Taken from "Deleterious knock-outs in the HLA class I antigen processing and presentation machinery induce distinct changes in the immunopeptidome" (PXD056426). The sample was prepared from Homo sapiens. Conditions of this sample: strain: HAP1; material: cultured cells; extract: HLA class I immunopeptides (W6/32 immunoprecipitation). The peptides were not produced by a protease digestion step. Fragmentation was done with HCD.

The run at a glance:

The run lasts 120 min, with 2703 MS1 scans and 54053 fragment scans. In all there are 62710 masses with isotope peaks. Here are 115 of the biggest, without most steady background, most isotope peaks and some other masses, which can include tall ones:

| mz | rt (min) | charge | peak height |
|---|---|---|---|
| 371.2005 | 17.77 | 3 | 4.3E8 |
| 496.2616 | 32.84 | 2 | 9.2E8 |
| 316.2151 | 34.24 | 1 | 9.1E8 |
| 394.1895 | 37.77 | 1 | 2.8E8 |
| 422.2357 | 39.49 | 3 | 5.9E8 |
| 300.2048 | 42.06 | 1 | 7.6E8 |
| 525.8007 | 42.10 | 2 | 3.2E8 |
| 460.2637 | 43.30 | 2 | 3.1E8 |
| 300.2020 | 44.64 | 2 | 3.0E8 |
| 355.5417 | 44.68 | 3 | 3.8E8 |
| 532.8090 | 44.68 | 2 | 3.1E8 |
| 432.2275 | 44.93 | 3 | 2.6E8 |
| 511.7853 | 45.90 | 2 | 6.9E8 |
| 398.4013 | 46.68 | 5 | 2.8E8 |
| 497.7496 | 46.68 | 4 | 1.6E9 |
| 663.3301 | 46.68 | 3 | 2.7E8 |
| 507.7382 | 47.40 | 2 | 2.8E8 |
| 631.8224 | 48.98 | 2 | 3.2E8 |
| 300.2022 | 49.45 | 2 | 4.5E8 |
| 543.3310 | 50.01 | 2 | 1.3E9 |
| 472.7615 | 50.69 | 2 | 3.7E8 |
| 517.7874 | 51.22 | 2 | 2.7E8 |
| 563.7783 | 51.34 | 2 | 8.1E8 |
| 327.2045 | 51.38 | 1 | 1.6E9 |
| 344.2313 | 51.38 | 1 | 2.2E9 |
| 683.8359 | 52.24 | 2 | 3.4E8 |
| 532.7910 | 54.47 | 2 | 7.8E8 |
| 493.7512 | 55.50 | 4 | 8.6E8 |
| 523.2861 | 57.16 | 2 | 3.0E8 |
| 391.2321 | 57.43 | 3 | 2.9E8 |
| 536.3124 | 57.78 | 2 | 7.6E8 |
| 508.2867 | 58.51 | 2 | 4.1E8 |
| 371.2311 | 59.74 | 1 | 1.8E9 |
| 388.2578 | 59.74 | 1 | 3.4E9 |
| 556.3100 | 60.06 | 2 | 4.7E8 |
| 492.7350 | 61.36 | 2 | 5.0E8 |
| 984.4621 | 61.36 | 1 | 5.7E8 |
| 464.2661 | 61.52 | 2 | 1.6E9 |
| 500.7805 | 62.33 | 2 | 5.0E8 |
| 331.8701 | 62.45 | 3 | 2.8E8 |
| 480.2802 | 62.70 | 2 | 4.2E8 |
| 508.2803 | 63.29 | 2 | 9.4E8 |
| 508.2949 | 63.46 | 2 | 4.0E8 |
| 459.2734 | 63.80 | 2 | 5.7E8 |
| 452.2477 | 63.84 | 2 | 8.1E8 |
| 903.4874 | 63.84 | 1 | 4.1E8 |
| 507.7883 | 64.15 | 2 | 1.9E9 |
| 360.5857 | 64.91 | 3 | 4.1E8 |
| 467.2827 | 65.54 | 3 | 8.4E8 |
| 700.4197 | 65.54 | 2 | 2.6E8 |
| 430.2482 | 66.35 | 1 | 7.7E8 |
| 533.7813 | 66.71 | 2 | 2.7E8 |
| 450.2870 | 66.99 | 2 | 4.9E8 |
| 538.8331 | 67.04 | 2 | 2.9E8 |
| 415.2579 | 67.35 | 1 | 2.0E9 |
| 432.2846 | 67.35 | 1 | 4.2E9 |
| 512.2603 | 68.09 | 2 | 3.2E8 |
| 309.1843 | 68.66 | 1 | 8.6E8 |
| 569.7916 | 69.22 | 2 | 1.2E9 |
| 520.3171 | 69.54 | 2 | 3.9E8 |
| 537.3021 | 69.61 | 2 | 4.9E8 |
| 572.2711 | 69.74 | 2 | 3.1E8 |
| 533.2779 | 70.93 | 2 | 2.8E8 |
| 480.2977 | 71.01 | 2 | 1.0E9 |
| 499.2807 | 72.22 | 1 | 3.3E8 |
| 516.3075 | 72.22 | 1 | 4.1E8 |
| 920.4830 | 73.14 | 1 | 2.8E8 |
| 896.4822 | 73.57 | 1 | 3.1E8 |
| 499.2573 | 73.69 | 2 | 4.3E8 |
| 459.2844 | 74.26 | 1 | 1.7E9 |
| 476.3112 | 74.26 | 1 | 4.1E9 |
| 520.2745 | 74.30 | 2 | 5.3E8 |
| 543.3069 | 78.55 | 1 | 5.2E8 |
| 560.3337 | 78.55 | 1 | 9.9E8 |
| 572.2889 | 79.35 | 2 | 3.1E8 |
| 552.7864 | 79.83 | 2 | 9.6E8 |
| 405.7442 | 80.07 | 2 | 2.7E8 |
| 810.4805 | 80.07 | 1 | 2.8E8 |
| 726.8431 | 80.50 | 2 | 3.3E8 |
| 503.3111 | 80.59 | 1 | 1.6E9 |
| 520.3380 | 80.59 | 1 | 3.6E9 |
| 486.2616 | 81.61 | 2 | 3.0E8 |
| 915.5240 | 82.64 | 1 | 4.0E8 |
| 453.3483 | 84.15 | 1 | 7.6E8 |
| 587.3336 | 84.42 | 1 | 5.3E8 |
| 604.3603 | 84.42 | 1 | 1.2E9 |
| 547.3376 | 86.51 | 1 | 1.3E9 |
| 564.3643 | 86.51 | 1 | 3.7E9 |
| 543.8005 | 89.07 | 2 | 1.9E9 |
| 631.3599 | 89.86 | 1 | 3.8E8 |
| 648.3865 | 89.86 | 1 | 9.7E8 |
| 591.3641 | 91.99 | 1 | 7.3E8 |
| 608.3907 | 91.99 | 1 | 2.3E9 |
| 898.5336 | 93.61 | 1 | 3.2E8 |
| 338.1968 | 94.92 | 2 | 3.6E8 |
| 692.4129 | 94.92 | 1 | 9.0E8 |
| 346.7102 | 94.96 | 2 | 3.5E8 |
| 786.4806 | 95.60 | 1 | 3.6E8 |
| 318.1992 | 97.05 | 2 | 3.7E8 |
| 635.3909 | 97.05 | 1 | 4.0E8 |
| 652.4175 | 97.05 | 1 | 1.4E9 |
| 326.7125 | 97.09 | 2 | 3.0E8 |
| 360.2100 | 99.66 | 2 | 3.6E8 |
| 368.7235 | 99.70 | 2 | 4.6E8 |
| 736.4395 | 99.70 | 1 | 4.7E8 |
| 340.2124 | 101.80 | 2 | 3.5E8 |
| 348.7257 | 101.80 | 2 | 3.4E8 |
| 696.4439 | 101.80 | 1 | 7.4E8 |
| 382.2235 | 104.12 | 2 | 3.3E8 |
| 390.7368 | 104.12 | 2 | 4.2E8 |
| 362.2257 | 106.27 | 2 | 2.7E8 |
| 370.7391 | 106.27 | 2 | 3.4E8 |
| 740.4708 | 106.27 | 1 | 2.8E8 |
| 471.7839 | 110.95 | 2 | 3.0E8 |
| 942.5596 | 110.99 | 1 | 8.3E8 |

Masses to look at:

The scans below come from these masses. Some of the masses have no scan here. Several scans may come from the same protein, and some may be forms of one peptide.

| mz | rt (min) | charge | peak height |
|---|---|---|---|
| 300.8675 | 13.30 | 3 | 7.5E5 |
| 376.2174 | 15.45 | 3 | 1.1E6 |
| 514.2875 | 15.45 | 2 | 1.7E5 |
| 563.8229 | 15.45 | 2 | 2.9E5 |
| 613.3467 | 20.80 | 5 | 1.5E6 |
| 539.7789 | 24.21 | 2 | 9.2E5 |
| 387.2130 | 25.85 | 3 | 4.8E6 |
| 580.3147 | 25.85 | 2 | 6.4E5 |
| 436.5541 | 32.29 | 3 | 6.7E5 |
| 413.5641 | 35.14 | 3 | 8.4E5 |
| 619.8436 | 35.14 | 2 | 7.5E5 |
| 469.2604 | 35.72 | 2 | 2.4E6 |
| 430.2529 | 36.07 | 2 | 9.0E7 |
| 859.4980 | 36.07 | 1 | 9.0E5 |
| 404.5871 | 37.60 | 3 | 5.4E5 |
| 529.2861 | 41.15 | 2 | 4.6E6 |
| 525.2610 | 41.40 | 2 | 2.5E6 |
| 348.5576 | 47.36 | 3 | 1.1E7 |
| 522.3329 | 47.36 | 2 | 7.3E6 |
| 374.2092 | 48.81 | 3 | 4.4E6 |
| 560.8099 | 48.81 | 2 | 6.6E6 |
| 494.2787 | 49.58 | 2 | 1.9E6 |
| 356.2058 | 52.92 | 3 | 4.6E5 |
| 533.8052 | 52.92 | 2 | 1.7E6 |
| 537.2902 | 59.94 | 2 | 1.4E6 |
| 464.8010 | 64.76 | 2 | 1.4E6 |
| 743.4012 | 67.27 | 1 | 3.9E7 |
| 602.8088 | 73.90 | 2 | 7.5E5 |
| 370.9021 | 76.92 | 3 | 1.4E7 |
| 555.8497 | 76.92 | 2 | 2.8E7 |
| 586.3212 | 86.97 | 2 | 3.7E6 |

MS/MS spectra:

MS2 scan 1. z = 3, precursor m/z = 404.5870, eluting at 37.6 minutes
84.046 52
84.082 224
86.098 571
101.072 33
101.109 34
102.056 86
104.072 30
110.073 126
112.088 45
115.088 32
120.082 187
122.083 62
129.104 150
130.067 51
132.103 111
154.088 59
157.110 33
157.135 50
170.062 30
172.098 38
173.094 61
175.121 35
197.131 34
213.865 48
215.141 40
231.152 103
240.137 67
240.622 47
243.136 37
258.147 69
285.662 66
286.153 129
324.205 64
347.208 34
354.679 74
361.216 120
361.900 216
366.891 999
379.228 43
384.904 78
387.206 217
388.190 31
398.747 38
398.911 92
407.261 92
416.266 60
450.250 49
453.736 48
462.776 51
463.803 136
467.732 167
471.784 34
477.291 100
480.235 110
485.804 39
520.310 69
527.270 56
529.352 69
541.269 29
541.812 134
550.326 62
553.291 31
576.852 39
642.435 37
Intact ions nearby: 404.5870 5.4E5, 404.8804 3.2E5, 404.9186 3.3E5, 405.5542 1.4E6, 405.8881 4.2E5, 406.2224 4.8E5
Peptide call: REQRILQRL - 0.90 / ERRQLIQLR - 0.10
Matched peaks, assuming the first: y1 132.103, y3 416.266, y4 529.352, y5 642.435, y7²⁺ 463.803, b2 286.153, b4²⁺ 285.662, b6²⁺ 398.747, b7²⁺ 462.776, b4-NH3 553.291, precursor-NH3³⁺ 398.911, imm(E-H2O) 84.046, imm(L/I) 86.098, imm(Q) 101.072, imm(E) 102.056, imm(R-NH3) 112.088

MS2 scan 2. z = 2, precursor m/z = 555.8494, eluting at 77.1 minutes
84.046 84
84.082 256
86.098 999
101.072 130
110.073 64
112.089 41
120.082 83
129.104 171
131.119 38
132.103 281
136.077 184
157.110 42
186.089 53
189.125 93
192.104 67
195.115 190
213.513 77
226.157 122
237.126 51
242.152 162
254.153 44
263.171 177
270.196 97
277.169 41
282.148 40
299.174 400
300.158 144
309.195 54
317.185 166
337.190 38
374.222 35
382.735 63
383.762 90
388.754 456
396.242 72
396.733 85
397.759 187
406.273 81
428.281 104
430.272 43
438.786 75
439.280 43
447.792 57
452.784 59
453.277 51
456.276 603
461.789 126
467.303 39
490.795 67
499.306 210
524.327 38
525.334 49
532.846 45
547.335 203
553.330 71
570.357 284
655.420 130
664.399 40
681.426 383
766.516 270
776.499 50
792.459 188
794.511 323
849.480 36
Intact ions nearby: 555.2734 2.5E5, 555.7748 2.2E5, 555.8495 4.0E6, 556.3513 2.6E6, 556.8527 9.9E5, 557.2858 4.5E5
Peptide call: RLWPKIQGL - 0.99
Matched peaks: y1 132.103, y2 189.125, y3 317.185, y4 430.272, y6 655.420, b2 270.196, b3 456.276, b4 553.330, b4²⁺ 277.169, b5 681.426, b6 794.511, b6²⁺ 397.759, b7²⁺ 461.789, y3-H2O 299.174, y3-NH3 300.158, b5-NH3 664.399, b6-H2O 776.499, b6-H2O²⁺ 388.754, b7-H2O²⁺ 452.784, b7-NH3²⁺ 453.277, a3 428.281, a4 525.334, a6 766.516, precursor-NH3²⁺ 547.335, internal QG 186.089, internal PK 226.157, internal IQ 242.152, internal PKIQ 467.303, internal PKIQG 524.327, imm(Q-NH3) 84.046, imm(K-NH3) 84.082, imm(L/I) 86.098, imm(Q) 101.072, imm(R-NH3) 112.089

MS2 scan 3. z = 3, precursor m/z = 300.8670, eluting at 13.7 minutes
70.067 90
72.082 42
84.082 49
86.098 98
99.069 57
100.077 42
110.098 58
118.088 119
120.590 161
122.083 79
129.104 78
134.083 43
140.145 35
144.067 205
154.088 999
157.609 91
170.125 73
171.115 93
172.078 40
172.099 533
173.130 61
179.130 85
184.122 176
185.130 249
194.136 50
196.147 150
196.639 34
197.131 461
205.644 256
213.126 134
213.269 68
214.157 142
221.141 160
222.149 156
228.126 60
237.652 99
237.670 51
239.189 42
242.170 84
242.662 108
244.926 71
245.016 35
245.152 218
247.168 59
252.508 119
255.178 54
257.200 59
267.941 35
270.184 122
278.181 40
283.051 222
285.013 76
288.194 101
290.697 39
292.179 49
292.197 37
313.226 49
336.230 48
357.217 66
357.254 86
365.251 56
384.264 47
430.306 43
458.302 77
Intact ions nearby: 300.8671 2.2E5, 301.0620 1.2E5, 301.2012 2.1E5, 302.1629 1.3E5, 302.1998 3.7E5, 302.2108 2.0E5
Peptide call: SLLLVSVGL - 0.60
Matched peaks: y3 288.194, y2-H2O 171.115, y3-H2O 270.184, y4-H2O 357.217, a2 173.130, imm(V) 72.082, imm(L/I) 86.098

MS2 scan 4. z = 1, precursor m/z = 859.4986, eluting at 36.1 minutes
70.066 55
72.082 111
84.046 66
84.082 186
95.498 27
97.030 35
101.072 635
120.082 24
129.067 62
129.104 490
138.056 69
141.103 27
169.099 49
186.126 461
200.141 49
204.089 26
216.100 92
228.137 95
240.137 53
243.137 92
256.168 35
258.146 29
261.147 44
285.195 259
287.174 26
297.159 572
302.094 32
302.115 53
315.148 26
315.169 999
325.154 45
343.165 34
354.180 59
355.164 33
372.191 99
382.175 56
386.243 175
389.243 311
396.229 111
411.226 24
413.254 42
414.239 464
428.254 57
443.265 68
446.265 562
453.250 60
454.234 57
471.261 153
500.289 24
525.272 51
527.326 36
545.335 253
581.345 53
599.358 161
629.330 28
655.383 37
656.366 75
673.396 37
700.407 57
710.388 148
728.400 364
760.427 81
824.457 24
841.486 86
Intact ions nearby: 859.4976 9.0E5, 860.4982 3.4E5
Peptide call: VSQVGKEL - 0.99
Matched peaks: y2 261.147, y3 389.243, y4 446.265, y5 545.335, y6 673.396, y7 760.427, b3 315.169, b4 414.239, b5 471.261, b6 599.358, b7 728.400, y2-H2O 243.137, y4-H2O 428.254, y5-H2O 527.326, y6-H2O 655.383, y6-NH3 656.366, b4-H2O 396.229, b5-H2O 453.250, b5-NH3 454.234, b6-H2O 581.345, b7-H2O 710.388, a3 287.174, a4 386.243, a5 443.265, a7 700.407, precursor-H2O 841.486, internal GK 186.126, internal QV-CO 200.141, internal SQ 216.100, internal QV 228.137, internal KE-H2O 240.137, internal KE 258.146, internal VGK 285.195, internal SQVG 372.191, internal QVGK 413.254, imm(V) 72.082, imm(E-H2O) 84.046, imm(K-NH3) 84.082, imm(Q) 101.072

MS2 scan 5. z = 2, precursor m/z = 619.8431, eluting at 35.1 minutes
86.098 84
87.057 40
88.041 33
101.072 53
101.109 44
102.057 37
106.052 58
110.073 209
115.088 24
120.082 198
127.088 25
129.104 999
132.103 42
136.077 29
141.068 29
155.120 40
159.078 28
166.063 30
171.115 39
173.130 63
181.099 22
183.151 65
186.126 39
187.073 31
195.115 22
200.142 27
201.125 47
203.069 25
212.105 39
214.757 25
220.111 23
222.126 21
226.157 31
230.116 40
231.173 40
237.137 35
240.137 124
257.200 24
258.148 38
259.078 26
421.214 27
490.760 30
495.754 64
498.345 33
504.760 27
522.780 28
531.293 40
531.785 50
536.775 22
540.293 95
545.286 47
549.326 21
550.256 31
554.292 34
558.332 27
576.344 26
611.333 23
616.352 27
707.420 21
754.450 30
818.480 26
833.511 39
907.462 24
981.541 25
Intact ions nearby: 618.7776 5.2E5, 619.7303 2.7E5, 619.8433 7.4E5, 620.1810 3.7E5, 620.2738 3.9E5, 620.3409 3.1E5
Peptide call: KEYEKTQTVL - 0.99
Matched peaks: y1 132.103, y2 231.173, y7 818.480, y8 981.541, b2 258.148, b3 421.214, b4 550.256, b7 907.462, b8²⁺ 504.760, b9²⁺ 554.292, b2-H2O 240.137, b8-H2O²⁺ 495.754, b9-H2O²⁺ 545.286, a1 101.109, precursor-NH3²⁺ 611.333, imm(L/I) 86.098, imm(Q) 101.072, imm(E) 102.057, imm(Y) 136.077

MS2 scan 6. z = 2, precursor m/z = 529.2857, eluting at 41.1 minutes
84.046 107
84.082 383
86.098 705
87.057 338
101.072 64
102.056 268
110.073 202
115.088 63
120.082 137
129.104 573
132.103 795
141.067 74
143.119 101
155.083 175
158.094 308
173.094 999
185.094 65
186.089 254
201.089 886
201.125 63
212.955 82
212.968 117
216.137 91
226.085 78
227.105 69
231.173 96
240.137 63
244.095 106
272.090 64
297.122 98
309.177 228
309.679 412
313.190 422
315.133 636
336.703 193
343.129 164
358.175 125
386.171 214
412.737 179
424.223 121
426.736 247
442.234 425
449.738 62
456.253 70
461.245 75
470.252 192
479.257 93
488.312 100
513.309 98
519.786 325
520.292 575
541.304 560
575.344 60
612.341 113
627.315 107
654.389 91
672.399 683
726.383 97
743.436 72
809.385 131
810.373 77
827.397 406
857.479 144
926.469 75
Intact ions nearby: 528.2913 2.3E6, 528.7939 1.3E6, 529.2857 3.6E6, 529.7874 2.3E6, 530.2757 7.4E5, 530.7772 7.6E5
Peptide call: AENAPSKEVL - 0.99
Matched peaks: y1 132.103, y2 231.173, y4 488.312, y5 575.344, y6 672.399, y6²⁺ 336.703, y7 743.436, y8 857.479, b2 201.089, b3 315.133, b4 386.171, b8 827.397, b9 926.469, y6-H2O 654.389, b3-H2O 297.122, b8-H2O 809.385, b8-NH3 810.373, a2 173.094, a4 358.175, internal NA-CO 158.094, internal PS 185.094, internal NA 186.089, internal SK 216.137, internal EN-H2O 226.085, internal EN 244.095, internal PSK 313.190, internal PSKE 442.234, internal PSKEV 541.304, imm(E-H2O) 84.046, imm(K-NH3) 84.082, imm(L/I) 86.098, imm(N) 87.057, imm(E) 102.056

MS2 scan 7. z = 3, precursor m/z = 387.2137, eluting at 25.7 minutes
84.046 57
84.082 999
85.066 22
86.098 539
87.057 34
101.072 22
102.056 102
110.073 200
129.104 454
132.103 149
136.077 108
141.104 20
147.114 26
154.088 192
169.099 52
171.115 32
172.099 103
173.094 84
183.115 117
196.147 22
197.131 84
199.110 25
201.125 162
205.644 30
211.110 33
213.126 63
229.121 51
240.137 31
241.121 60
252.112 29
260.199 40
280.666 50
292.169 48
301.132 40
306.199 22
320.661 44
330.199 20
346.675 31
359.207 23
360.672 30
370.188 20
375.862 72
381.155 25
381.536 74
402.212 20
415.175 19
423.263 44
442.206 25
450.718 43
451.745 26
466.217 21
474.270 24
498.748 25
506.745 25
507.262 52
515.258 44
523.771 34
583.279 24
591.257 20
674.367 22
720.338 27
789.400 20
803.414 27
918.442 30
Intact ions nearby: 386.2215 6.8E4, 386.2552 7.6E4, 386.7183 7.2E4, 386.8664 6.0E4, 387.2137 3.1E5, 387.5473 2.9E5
Peptide call: KEVENHYKL - 0.99
Matched peaks: y1 132.103, y2 260.199, y3 423.263, y4²⁺ 280.666, y5 674.367, y6 803.414, y6²⁺ 402.212, y7²⁺ 451.745, b7²⁺ 450.718, y8-H2O²⁺ 507.262, b2-H2O 240.137, b2-NH3 241.121, b5-NH3 583.279, b6-NH3 720.338, b6-NH3²⁺ 360.672, b7-NH3²⁺ 442.206, precursor-NH3³⁺ 381.536, internal ENH 381.155, internal NHY 415.175, imm(E-H2O) 84.046, imm(K-NH3) 84.082, imm(L/I) 86.098, imm(N) 87.057, imm(E) 102.056, imm(H) 110.073, imm(Y) 136.077

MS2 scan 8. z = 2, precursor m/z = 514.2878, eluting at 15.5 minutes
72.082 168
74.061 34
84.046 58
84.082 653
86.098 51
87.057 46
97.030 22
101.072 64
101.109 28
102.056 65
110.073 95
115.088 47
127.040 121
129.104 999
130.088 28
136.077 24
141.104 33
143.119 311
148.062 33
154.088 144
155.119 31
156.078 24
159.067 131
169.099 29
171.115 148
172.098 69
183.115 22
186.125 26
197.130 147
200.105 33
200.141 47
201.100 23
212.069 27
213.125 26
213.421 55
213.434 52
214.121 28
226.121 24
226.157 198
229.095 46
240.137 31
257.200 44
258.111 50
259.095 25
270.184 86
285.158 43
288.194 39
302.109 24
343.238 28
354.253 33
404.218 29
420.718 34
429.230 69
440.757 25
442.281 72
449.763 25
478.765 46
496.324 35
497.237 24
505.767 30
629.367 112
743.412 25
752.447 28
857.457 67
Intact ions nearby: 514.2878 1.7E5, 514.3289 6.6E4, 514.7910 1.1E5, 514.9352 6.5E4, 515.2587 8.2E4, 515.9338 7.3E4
Peptide call: AVNNPKKQE - 0.99
Matched peaks: y1 148.062, y3 404.218, y5 629.367, y6 743.412, y7 857.457, y7²⁺ 429.230, y8²⁺ 478.765, b2 171.115, b3 285.158, b7 752.447, b8²⁺ 440.757, y2-H2O 258.111, y2-NH3 259.095, y7-NH3²⁺ 420.718, a2 143.119, precursor-NH3²⁺ 505.767, internal PKK 354.253, imm(V) 72.082, imm(E-H2O) 84.046, imm(K-NH3) 84.082, imm(N) 87.057, imm(Q) 101.072, imm(K) 101.109, imm(E) 102.056

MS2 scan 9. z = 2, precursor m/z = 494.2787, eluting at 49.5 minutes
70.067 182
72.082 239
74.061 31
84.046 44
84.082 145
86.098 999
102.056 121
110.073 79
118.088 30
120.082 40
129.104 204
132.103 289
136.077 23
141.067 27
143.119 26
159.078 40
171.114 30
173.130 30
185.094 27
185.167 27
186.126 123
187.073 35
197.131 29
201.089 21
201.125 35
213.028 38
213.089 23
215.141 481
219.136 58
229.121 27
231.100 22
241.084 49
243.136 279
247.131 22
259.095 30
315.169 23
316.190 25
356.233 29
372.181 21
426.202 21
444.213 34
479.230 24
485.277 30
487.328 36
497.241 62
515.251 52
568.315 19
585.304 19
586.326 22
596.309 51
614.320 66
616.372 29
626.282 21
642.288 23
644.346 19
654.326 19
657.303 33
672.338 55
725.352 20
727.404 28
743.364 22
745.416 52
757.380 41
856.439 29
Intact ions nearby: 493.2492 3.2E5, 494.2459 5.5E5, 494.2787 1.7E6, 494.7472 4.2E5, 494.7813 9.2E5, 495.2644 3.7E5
Peptide call: LEEKNEIL - 0.85
Matched peaks: y1 132.103, y5 616.372, y6 745.416, b2 243.136, b3 372.181, b5 614.320, b6 743.364, y6-H2O 727.404, b5-H2O 596.309, b6-H2O 725.352, a2 215.141, a5 586.326, internal EE-CO 231.100, internal EE-H2O 241.084, internal EE 259.095, internal KNEI 485.277, imm(E-H2O) 84.046, imm(K-NH3) 84.082, imm(L/I) 86.098, imm(E) 102.056

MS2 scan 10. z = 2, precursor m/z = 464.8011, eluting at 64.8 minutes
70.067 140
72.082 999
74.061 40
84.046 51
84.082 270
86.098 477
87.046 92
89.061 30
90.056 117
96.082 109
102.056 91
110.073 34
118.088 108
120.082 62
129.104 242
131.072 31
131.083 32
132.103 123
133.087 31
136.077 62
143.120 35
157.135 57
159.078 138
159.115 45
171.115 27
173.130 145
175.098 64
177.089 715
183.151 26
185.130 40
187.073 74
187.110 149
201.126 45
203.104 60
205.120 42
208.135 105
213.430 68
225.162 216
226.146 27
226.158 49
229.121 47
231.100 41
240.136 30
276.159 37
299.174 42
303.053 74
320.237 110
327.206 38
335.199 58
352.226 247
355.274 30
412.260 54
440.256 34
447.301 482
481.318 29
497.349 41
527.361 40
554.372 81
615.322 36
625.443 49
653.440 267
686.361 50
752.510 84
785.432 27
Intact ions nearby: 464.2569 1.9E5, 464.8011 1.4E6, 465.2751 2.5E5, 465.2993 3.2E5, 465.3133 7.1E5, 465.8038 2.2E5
Peptide call: KLLAAGVVSA - 0.99
Matched peaks: y1 90.056, y2 177.089, y3 276.159, b3 355.274, b5 497.349, b6 554.372, b7 653.440, b8 752.510, y2-H2O 159.078, b2-NH3 225.162, a7 625.443, internal LA-CO 157.135, internal VS-CO 159.115, internal LA 185.130, internal VS 187.110, internal AAGV 299.174, internal AGVV 327.206, imm(V) 72.082, imm(K-NH3) 84.082, imm(L/I) 86.098

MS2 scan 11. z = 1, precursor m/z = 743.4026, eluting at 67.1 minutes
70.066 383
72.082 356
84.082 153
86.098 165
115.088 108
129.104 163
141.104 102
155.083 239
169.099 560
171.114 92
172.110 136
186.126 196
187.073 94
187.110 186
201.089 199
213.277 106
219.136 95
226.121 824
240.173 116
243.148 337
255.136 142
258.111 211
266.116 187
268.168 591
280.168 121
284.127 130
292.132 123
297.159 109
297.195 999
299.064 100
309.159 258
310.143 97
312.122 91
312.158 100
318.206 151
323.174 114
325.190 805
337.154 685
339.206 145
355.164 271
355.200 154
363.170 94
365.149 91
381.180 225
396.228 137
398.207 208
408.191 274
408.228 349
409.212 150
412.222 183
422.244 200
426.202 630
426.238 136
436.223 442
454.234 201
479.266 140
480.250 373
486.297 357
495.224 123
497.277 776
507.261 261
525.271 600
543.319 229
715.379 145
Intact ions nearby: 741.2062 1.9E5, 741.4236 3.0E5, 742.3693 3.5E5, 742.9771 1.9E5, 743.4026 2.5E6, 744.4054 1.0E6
Peptide call: EAGPAVLS - 0.50 / AEGPAVSL - 0.30 / EQPAVTV - 0.05
Matched peaks, assuming the first: y2 219.136, y3 318.206, y5 486.297, y6 543.319, b2 201.089, b3 258.111, b4 355.164, b5 426.202, b6 525.271, b4-H2O 337.154, b5-H2O 408.191, b6-H2O 507.261, a5 398.207, a6 497.277, internal AGP 226.121, internal PAV 268.168, internal AGPA 297.159, internal GPAV 325.190, imm(P) 70.066, imm(V) 72.082, imm(L/I) 86.098

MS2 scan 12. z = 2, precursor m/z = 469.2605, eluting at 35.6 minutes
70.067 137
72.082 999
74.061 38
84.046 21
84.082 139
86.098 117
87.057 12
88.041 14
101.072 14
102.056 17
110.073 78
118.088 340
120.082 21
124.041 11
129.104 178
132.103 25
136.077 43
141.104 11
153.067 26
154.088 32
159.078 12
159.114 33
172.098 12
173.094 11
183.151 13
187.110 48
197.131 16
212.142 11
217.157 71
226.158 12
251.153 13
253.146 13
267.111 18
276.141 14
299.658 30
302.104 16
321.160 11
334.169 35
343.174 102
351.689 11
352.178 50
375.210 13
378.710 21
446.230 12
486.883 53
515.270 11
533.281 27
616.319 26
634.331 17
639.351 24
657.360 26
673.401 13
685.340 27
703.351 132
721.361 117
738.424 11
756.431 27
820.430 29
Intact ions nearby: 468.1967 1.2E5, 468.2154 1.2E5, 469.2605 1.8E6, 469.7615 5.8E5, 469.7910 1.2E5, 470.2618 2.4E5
Peptide call: KM(ox)VGTTSVV - 0.99
Matched peaks: y1 118.088, y2 217.157, b2 276.141, b3 375.210, b5 533.281, b6 634.331, b7 721.361, b8 820.430, b2-CH4SO 212.142, b5-H2O 515.270, b6-H2O 616.319, b7-CH4SO 657.360, b7-H2O 703.351, b7-H2O²⁺ 352.178, b8-CH4SO 756.431, internal GT 159.078, internal SV-CO 159.114, internal SV 187.110, imm(V) 72.082, imm(T) 74.061, imm(K-NH3) 84.082

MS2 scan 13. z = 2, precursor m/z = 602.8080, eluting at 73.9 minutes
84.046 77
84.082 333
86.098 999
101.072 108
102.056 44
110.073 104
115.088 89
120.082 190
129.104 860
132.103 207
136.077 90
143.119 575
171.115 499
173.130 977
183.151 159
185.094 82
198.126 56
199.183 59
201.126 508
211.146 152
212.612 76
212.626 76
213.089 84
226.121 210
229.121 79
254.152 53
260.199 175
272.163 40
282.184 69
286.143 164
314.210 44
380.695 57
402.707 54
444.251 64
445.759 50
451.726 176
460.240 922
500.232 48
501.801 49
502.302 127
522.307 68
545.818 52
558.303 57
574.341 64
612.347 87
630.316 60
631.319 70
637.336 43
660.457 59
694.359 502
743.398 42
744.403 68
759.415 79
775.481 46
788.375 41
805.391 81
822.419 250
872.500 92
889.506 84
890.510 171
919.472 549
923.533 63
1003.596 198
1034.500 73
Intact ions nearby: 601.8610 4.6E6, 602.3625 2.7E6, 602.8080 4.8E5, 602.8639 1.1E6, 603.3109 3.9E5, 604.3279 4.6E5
Peptide call: GLDPQGDRSFL - 0.99
Matched peaks: y1 132.103, y4 522.307, y5 637.336, y6 694.359, y7 822.419, y8 919.472, y8²⁺ 460.240, y9 1034.500, b2 171.115, b3 286.143, y7-NH3 805.391, y7-H2O²⁺ 402.707, y8-NH3²⁺ 451.726, a2 143.119, internal DP-CO 185.094, internal PQ-CO 198.126, internal LD-CO 201.126, internal DP 213.089, internal PQ 226.121, internal LD 229.121, imm(Q-NH3) 84.046, imm(L/I) 86.098, imm(Q) 101.072, imm(F) 120.082

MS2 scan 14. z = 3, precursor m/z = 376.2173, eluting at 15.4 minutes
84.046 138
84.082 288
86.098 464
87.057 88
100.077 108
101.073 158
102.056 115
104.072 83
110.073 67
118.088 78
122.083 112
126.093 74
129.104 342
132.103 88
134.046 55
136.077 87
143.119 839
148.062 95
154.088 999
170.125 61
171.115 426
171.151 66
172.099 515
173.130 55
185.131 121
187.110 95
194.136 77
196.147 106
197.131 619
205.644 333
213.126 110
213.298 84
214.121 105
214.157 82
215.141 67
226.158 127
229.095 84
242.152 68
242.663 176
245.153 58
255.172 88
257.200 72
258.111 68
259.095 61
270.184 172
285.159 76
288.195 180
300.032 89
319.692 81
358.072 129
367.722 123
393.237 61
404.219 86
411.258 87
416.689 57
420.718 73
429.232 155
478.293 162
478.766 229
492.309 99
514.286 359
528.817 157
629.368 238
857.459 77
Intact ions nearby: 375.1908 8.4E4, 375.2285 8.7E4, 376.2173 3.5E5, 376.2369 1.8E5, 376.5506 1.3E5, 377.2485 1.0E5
Relative to scan 8, the neutral mass is about 99.07 Da heavier. The peaks in common include scan 8's y1, y3, y5, y7, y7²⁺ and y8²⁺. Moved by the same mass: scan 8's b2 to 270.184 (b3 here).
Peptide call: VAVNNPKKQE - 0.99
Matched peaks: y1 148.062, y3 404.219, y5 629.368, y7 857.459, y7²⁺ 429.232, y8²⁺ 478.766, y9²⁺ 514.286, b2 171.115, b3 270.184, y2-H2O 258.111, y2-NH3 259.095, y7-NH3²⁺ 420.718, a2 143.119, internal AVN 285.159, imm(E-H2O) 84.046, imm(K-NH3) 84.082, imm(N) 87.057, imm(Q) 101.073, imm(E) 102.056

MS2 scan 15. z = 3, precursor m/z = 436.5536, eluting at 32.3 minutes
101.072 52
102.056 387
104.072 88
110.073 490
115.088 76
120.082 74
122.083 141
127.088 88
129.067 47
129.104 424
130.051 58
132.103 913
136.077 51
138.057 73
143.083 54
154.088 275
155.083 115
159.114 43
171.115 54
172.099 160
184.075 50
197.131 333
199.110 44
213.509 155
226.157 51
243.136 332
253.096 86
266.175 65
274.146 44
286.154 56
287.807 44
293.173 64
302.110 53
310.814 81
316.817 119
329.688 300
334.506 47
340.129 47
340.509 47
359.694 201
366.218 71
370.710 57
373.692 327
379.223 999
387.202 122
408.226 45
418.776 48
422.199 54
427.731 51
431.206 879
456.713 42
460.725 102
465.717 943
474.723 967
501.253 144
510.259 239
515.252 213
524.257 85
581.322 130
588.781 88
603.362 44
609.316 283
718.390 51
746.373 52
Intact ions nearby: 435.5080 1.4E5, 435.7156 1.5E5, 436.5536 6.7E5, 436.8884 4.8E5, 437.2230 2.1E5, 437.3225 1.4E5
Peptide call: REHSVHDSVEL - 0.99
Matched peaks: y1 132.103, b2 286.154, b5 609.316, b6 746.373, b6²⁺ 373.692, b7²⁺ 431.206, b8²⁺ 474.723, b9²⁺ 524.257, b10²⁺ 588.781, y2-H2O 243.136, b7-H2O²⁺ 422.199, b8-H2O²⁺ 465.717, b9-H2O²⁺ 515.252, a5 581.322, a6 718.390, internal HD 253.096, internal HDS 340.129, imm(E) 102.056, imm(H) 110.073

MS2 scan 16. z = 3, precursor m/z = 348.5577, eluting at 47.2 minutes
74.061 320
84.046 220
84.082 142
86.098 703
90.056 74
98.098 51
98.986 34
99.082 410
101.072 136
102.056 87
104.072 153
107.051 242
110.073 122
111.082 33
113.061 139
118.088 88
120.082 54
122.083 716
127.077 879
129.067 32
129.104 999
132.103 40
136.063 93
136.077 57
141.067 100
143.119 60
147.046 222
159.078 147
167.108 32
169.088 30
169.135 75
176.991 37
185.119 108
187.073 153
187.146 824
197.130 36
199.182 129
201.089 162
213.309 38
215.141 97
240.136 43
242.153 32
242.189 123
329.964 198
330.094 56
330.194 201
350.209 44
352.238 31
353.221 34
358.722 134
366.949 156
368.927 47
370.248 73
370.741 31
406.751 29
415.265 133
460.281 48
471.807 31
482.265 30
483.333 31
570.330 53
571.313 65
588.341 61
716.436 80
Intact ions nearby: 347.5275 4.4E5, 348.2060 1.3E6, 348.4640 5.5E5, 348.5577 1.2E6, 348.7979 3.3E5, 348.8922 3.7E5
Peptide call: TLLDQKVKV - 0.90
Matched peaks: y1 118.088, y6 716.436, y6²⁺ 358.722, y7²⁺ 415.265, y8²⁺ 471.807, b2 215.141, b5 571.313, b6²⁺ 350.209, y7-NH3²⁺ 406.751, b2-H2O 197.130, a1 74.061, a2 187.146, imm(Q-NH3) 84.046, imm(K-NH3) 84.082, imm(L/I) 86.098, imm(Q) 101.072

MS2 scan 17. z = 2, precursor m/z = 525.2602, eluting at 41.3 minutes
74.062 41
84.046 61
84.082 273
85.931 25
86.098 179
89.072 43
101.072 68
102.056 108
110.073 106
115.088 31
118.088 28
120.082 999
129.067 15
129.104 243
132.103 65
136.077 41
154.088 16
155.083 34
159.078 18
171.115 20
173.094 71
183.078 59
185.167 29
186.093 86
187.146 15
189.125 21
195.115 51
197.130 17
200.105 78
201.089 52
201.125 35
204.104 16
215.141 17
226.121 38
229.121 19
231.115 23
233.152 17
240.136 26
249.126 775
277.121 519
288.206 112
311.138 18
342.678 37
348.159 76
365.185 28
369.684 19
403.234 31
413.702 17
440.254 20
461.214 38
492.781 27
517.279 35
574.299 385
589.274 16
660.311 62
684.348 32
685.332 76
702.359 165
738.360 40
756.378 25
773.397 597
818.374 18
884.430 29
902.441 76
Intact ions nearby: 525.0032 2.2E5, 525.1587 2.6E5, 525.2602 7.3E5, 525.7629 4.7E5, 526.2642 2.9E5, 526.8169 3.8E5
Peptide call: FEAQGNDRL - 0.99
Matched peaks: y1 132.103, y2 288.206, y3 403.234, y4 517.279, y5 574.299, y6 702.359, y7 773.397, y8 902.441, b2 277.121, b3 348.159, y6-H2O 684.348, y6-NH3 685.332, y6-H2O²⁺ 342.678, y8-H2O 884.430, a2 249.126, internal EA-CO 173.094, internal EA-H2O 183.078, internal AQ 200.105, internal EA 201.089, imm(E-H2O) 84.046, imm(L/I) 86.098, imm(Q) 101.072, imm(E) 102.056, imm(F) 120.082

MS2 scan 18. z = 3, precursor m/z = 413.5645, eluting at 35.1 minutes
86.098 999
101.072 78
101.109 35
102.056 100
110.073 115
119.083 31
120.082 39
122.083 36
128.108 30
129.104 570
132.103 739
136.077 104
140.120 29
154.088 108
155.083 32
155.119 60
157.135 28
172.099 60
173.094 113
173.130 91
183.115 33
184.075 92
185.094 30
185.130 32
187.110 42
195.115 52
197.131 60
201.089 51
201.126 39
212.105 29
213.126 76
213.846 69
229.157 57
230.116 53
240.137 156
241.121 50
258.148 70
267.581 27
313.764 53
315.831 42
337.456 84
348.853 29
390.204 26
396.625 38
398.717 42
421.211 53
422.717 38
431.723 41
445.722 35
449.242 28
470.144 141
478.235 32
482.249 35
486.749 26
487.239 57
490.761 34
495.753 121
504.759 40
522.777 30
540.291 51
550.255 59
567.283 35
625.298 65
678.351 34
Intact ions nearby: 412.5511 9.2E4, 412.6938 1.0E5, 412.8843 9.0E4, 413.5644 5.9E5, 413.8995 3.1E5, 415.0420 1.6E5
Same neutral mass as scan 5, in a different charge state and at about the same time. Shared peaks include that scan's b2, b3, b4, b8²⁺ and y1.
Peptide call: KEYEKTQTVL - 0.99
Matched peaks: y1 132.103, b2 258.148, b3 421.211, b4 550.255, b5 678.351, b6²⁺ 390.204, b8²⁺ 504.759, b2-H2O 240.137, b2-NH3 241.121, b7-NH3²⁺ 445.722, b8-H2O²⁺ 495.753, a1 101.109, internal TV-CO 173.130, internal TV-H2O 183.115, internal TV 201.126, internal TQ-H2O 212.105, internal TQ 230.116, imm(L/I) 86.098, imm(Q) 101.072, imm(E) 102.056, imm(Y) 136.077

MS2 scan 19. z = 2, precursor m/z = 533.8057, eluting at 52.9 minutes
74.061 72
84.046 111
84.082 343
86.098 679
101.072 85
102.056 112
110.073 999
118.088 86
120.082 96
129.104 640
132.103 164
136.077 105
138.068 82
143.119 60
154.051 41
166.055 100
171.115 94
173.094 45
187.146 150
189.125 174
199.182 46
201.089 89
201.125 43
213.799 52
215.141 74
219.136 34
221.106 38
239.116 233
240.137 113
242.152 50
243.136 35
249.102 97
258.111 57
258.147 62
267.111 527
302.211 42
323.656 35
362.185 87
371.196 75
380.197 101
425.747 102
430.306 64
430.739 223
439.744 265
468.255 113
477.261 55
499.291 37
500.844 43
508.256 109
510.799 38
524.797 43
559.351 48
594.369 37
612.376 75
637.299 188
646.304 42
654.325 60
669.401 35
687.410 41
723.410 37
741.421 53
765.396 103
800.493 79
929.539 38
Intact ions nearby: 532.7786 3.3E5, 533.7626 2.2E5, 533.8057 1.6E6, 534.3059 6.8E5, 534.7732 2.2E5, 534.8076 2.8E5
Peptide call: HEIQEKLGL - 0.99
Matched peaks: y1 132.103, y2 189.125, y3 302.211, y4 430.306, y5 559.351, y6 687.410, y7 800.493, y8 929.539, b2 267.111, b3 380.197, b4 508.256, b5 637.299, b6 765.396, b7²⁺ 439.744, b8²⁺ 468.255, y2-H2O 171.115, y6-H2O 669.401, b2-H2O 249.102, b3-H2O 362.185, b7-H2O²⁺ 430.739, a2 239.116, precursor-H2O²⁺ 524.797, internal EI-CO 215.141, internal EK-H2O 240.137, internal IQ 242.152, internal EI 243.136, internal QE 258.111, internal EK 258.147, internal EIQ 371.196, internal IQEK 499.291, imm(E-H2O) 84.046, imm(K-NH3) 84.082, imm(L/I) 86.098, imm(Q) 101.072, imm(E) 102.056, imm(H) 110.073

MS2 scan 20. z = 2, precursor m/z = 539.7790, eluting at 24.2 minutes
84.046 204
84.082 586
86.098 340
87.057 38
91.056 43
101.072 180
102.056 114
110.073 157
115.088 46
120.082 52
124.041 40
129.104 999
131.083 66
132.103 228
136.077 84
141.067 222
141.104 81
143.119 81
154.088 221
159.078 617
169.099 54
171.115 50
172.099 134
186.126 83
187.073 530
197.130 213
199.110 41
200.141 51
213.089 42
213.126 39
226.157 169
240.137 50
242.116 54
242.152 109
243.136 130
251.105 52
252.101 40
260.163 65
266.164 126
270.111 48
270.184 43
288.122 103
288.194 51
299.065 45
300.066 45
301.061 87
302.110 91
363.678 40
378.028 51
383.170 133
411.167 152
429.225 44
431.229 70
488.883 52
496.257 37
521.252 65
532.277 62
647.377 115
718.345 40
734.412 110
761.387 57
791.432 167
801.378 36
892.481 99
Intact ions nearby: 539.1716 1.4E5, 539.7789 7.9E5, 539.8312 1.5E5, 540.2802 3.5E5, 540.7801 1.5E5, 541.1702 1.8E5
Peptide call: GETGSGKTTQI - 0.50 / GETGSGKTTQL - 0.50
Matched peaks, assuming the first: y1 132.103, y2 260.163, y6 647.377, y7 734.412, y8 791.432, y9 892.481, b2 187.073, b3 288.122, b8 718.345, y2-H2O 242.152, y2-NH3 243.136, b3-H2O 270.111, b9-H2O 801.378, a2 159.078, imm(E-H2O) 84.046, imm(K-NH3) 84.082, imm(L/I) 86.098, imm(Q) 101.072, imm(E) 102.056

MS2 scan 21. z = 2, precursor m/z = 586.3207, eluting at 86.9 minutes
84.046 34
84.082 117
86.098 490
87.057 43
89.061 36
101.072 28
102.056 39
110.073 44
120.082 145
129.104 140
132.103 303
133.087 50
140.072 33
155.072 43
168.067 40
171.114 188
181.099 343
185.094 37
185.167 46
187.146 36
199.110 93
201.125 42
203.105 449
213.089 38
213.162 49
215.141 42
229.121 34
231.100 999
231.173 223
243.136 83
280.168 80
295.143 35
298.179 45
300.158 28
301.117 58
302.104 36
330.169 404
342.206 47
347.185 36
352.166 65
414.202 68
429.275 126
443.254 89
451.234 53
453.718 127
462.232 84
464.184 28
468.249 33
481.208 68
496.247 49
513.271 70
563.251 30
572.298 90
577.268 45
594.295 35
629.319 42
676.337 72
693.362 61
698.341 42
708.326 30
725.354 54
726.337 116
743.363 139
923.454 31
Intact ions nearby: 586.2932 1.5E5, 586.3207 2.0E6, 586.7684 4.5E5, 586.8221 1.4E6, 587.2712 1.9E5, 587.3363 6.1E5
Peptide call: TEVLEGNPTVL - 0.99
Matched peaks: y1 132.103, y2 231.173, y4 429.275, b2 231.100, b3 330.169, b4 443.254, b5 572.298, b6 629.319, b7 743.363, y2-H2O 213.162, b2-H2O 213.089, b7-H2O 725.354, b7-NH3 726.337, b9-H2O 923.454, a2 203.105, internal PT-CO 171.114, internal PT-H2O 181.099, internal PT 199.110, internal TV 201.125, internal LE-CO 215.141, internal EV 229.121, internal LE 243.136, internal PTV-H2O 280.168, internal PTV 298.179, internal LEG 300.158, internal EGN 301.117, internal EVL 342.206, internal LEGN 414.202, imm(E-H2O) 84.046, imm(L/I) 86.098, imm(N) 87.057, imm(E) 102.056

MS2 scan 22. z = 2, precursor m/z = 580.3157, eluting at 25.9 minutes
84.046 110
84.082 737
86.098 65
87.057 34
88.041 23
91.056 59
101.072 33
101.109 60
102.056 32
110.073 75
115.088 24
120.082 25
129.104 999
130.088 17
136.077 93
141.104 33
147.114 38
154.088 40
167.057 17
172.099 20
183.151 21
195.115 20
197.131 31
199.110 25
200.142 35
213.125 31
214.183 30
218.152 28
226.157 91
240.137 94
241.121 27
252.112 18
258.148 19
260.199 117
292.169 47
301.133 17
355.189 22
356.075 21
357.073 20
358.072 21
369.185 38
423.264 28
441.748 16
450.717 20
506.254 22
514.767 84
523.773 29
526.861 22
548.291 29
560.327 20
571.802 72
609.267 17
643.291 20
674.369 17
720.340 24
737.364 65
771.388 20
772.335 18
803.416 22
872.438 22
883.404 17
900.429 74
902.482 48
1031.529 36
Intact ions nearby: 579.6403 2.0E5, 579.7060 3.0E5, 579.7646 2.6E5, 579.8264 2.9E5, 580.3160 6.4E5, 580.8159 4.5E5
Same neutral mass as scan 7, at another charge and at about the same time. Recurring here: scan 7's b7²⁺, y2, y3, y5 and y6.
Peptide call: KEVENHYKL - 0.99
Matched peaks: y2 260.199, y3 423.264, y4 560.327, y5 674.369, y6 803.416, y7 902.482, y8 1031.529, b2 258.148, b6 737.364, b6²⁺ 369.185, b7 900.429, b7²⁺ 450.717, b8²⁺ 514.767, b2-H2O 240.137, b2-NH3 241.121, b6-NH3 720.340, b7-NH3 883.404, b8-NH3²⁺ 506.254, a1 101.109, a7 872.438, precursor-NH3²⁺ 571.802, imm(E-H2O) 84.046, imm(K-NH3) 84.082, imm(L/I) 86.098, imm(N) 87.057, imm(E) 102.056, imm(H) 110.073, imm(Y) 136.077

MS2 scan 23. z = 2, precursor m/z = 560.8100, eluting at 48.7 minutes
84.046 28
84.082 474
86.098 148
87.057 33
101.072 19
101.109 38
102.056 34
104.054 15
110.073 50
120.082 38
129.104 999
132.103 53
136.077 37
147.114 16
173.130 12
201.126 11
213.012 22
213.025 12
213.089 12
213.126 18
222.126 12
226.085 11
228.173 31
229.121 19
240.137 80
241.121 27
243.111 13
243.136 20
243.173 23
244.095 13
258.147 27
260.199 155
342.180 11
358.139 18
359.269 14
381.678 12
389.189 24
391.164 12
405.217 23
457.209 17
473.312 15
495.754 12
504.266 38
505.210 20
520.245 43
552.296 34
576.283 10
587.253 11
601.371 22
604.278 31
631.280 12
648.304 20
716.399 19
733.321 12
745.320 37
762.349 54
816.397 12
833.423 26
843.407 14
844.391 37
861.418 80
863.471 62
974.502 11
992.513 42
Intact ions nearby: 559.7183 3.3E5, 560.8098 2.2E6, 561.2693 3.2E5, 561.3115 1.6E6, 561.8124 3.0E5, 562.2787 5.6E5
Peptide call: KEFDQNVKL - 0.99
Matched peaks: y1 132.103, y2 260.199, y3 359.269, y4 473.312, y5 601.371, y6 716.399, y7 863.471, y8 992.513, b2 258.147, b3 405.217, b4 520.245, b5 648.304, b6 762.349, b6²⁺ 381.678, b7 861.418, y2-NH3 243.173, y8-H2O 974.502, b2-H2O 240.137, b2-NH3 241.121, b5-NH3 631.280, b6-NH3 745.320, b7-H2O 843.407, b7-NH3 844.391, a1 101.109, a7 833.423, precursor-NH3²⁺ 552.296, internal QNV 342.180, internal DQN 358.139, internal FDQ 391.164, internal DQNV 457.209, internal FDQN 505.210, imm(E-H2O) 84.046, imm(K-NH3) 84.082, imm(L/I) 86.098, imm(N) 87.057, imm(Q) 101.072, imm(E) 102.056, imm(F) 120.082

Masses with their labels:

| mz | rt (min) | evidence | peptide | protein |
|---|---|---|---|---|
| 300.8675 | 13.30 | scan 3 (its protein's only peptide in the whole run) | SLLLVSVGL (uncertain) | ART1, if the peptide is right (rests on one peptide) |
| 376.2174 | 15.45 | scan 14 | VAVNNPKKQE | OST4 |
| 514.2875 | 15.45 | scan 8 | AVNNPKKQE | OST4 |
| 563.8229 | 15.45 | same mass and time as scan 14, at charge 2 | VAVNNPKKQE | OST4 |
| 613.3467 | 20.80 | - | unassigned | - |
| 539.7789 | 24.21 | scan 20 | GETGSGKTTQI (I or L uncertain) | DHX15 (or a close relative) |
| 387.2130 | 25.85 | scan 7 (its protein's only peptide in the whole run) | KEVENHYKL | HPF1 (rests on one peptide) |
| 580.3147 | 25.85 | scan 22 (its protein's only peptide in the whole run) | KEVENHYKL | HPF1 (rests on one peptide) |
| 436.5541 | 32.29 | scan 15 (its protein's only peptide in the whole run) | REHSVHDSVEL | SENP1 (rests on one peptide) |
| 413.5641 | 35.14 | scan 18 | KEYEKTQTVL | SLMAP |
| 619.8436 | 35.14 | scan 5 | KEYEKTQTVL | SLMAP |
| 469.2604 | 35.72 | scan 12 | KM(ox)VGTTSVV | QRICH1 |
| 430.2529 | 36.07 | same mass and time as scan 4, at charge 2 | VSQVGKEL | DDIT4 |
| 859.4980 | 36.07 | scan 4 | VSQVGKEL | DDIT4 |
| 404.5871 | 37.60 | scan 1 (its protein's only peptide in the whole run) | REQRILQRL | MSL1 (rests on one peptide) |
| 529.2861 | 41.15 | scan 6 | AENAPSKEVL | SLC1A5 |
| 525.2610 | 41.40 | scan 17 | FEAQGNDRL | UNC45A |
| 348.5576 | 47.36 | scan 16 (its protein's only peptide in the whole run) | TLLDQKVKV | SULT1A1 (or a close relative) (rests on one peptide) |
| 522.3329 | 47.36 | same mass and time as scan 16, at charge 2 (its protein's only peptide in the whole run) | TLLDQKVKV | SULT1A1 (or a close relative) (rests on one peptide) |
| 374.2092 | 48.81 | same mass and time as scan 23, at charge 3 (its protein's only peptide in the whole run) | KEFDQNVKL | CHORDC1 (rests on one peptide) |
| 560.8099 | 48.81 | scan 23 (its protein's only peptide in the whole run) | KEFDQNVKL | CHORDC1 (rests on one peptide) |
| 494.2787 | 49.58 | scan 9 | LEEKNEIL | - |
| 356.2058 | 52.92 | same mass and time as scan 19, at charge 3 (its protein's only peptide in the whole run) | HEIQEKLGL | ARF6 (rests on one peptide) |
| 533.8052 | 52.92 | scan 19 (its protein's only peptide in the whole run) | HEIQEKLGL | ARF6 (rests on one peptide) |
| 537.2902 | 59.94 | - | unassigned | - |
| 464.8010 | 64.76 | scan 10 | KLLAAGVVSA | UNC45A |
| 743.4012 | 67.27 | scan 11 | EAGPAVLS (uncertain) | - |
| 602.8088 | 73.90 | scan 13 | GLDPQGDRSFL | DENND11 |
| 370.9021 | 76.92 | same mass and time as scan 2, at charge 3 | RLWPKIQGL | DDIT4 |
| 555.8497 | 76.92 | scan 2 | RLWPKIQGL | DDIT4 |
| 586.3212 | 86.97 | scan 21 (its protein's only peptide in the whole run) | TEVLEGNPTVL | ZBTB43 (rests on one peptide) |

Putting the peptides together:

- Scans 2 and 4: 2 peptides of DNA damage-inducible transcript 4 protein (DDIT4, Q9NX09). These scans cover residues 124-131 and 184-192 of its 232 residues.
- Scans 8 and 14: 2 peptides of Dolichyl-diphosphooligosaccharide--protein glycosyltransferase subunit 4 (OST4, P0C6T2). These scans cover residues 28-37 of its 37 residues.
- Scans 10 and 17: 2 peptides of Protein unc-45 homolog A (UNC45A, Q9H3U1). These scans cover residues 638-647 and 812-820 of its 944 residues.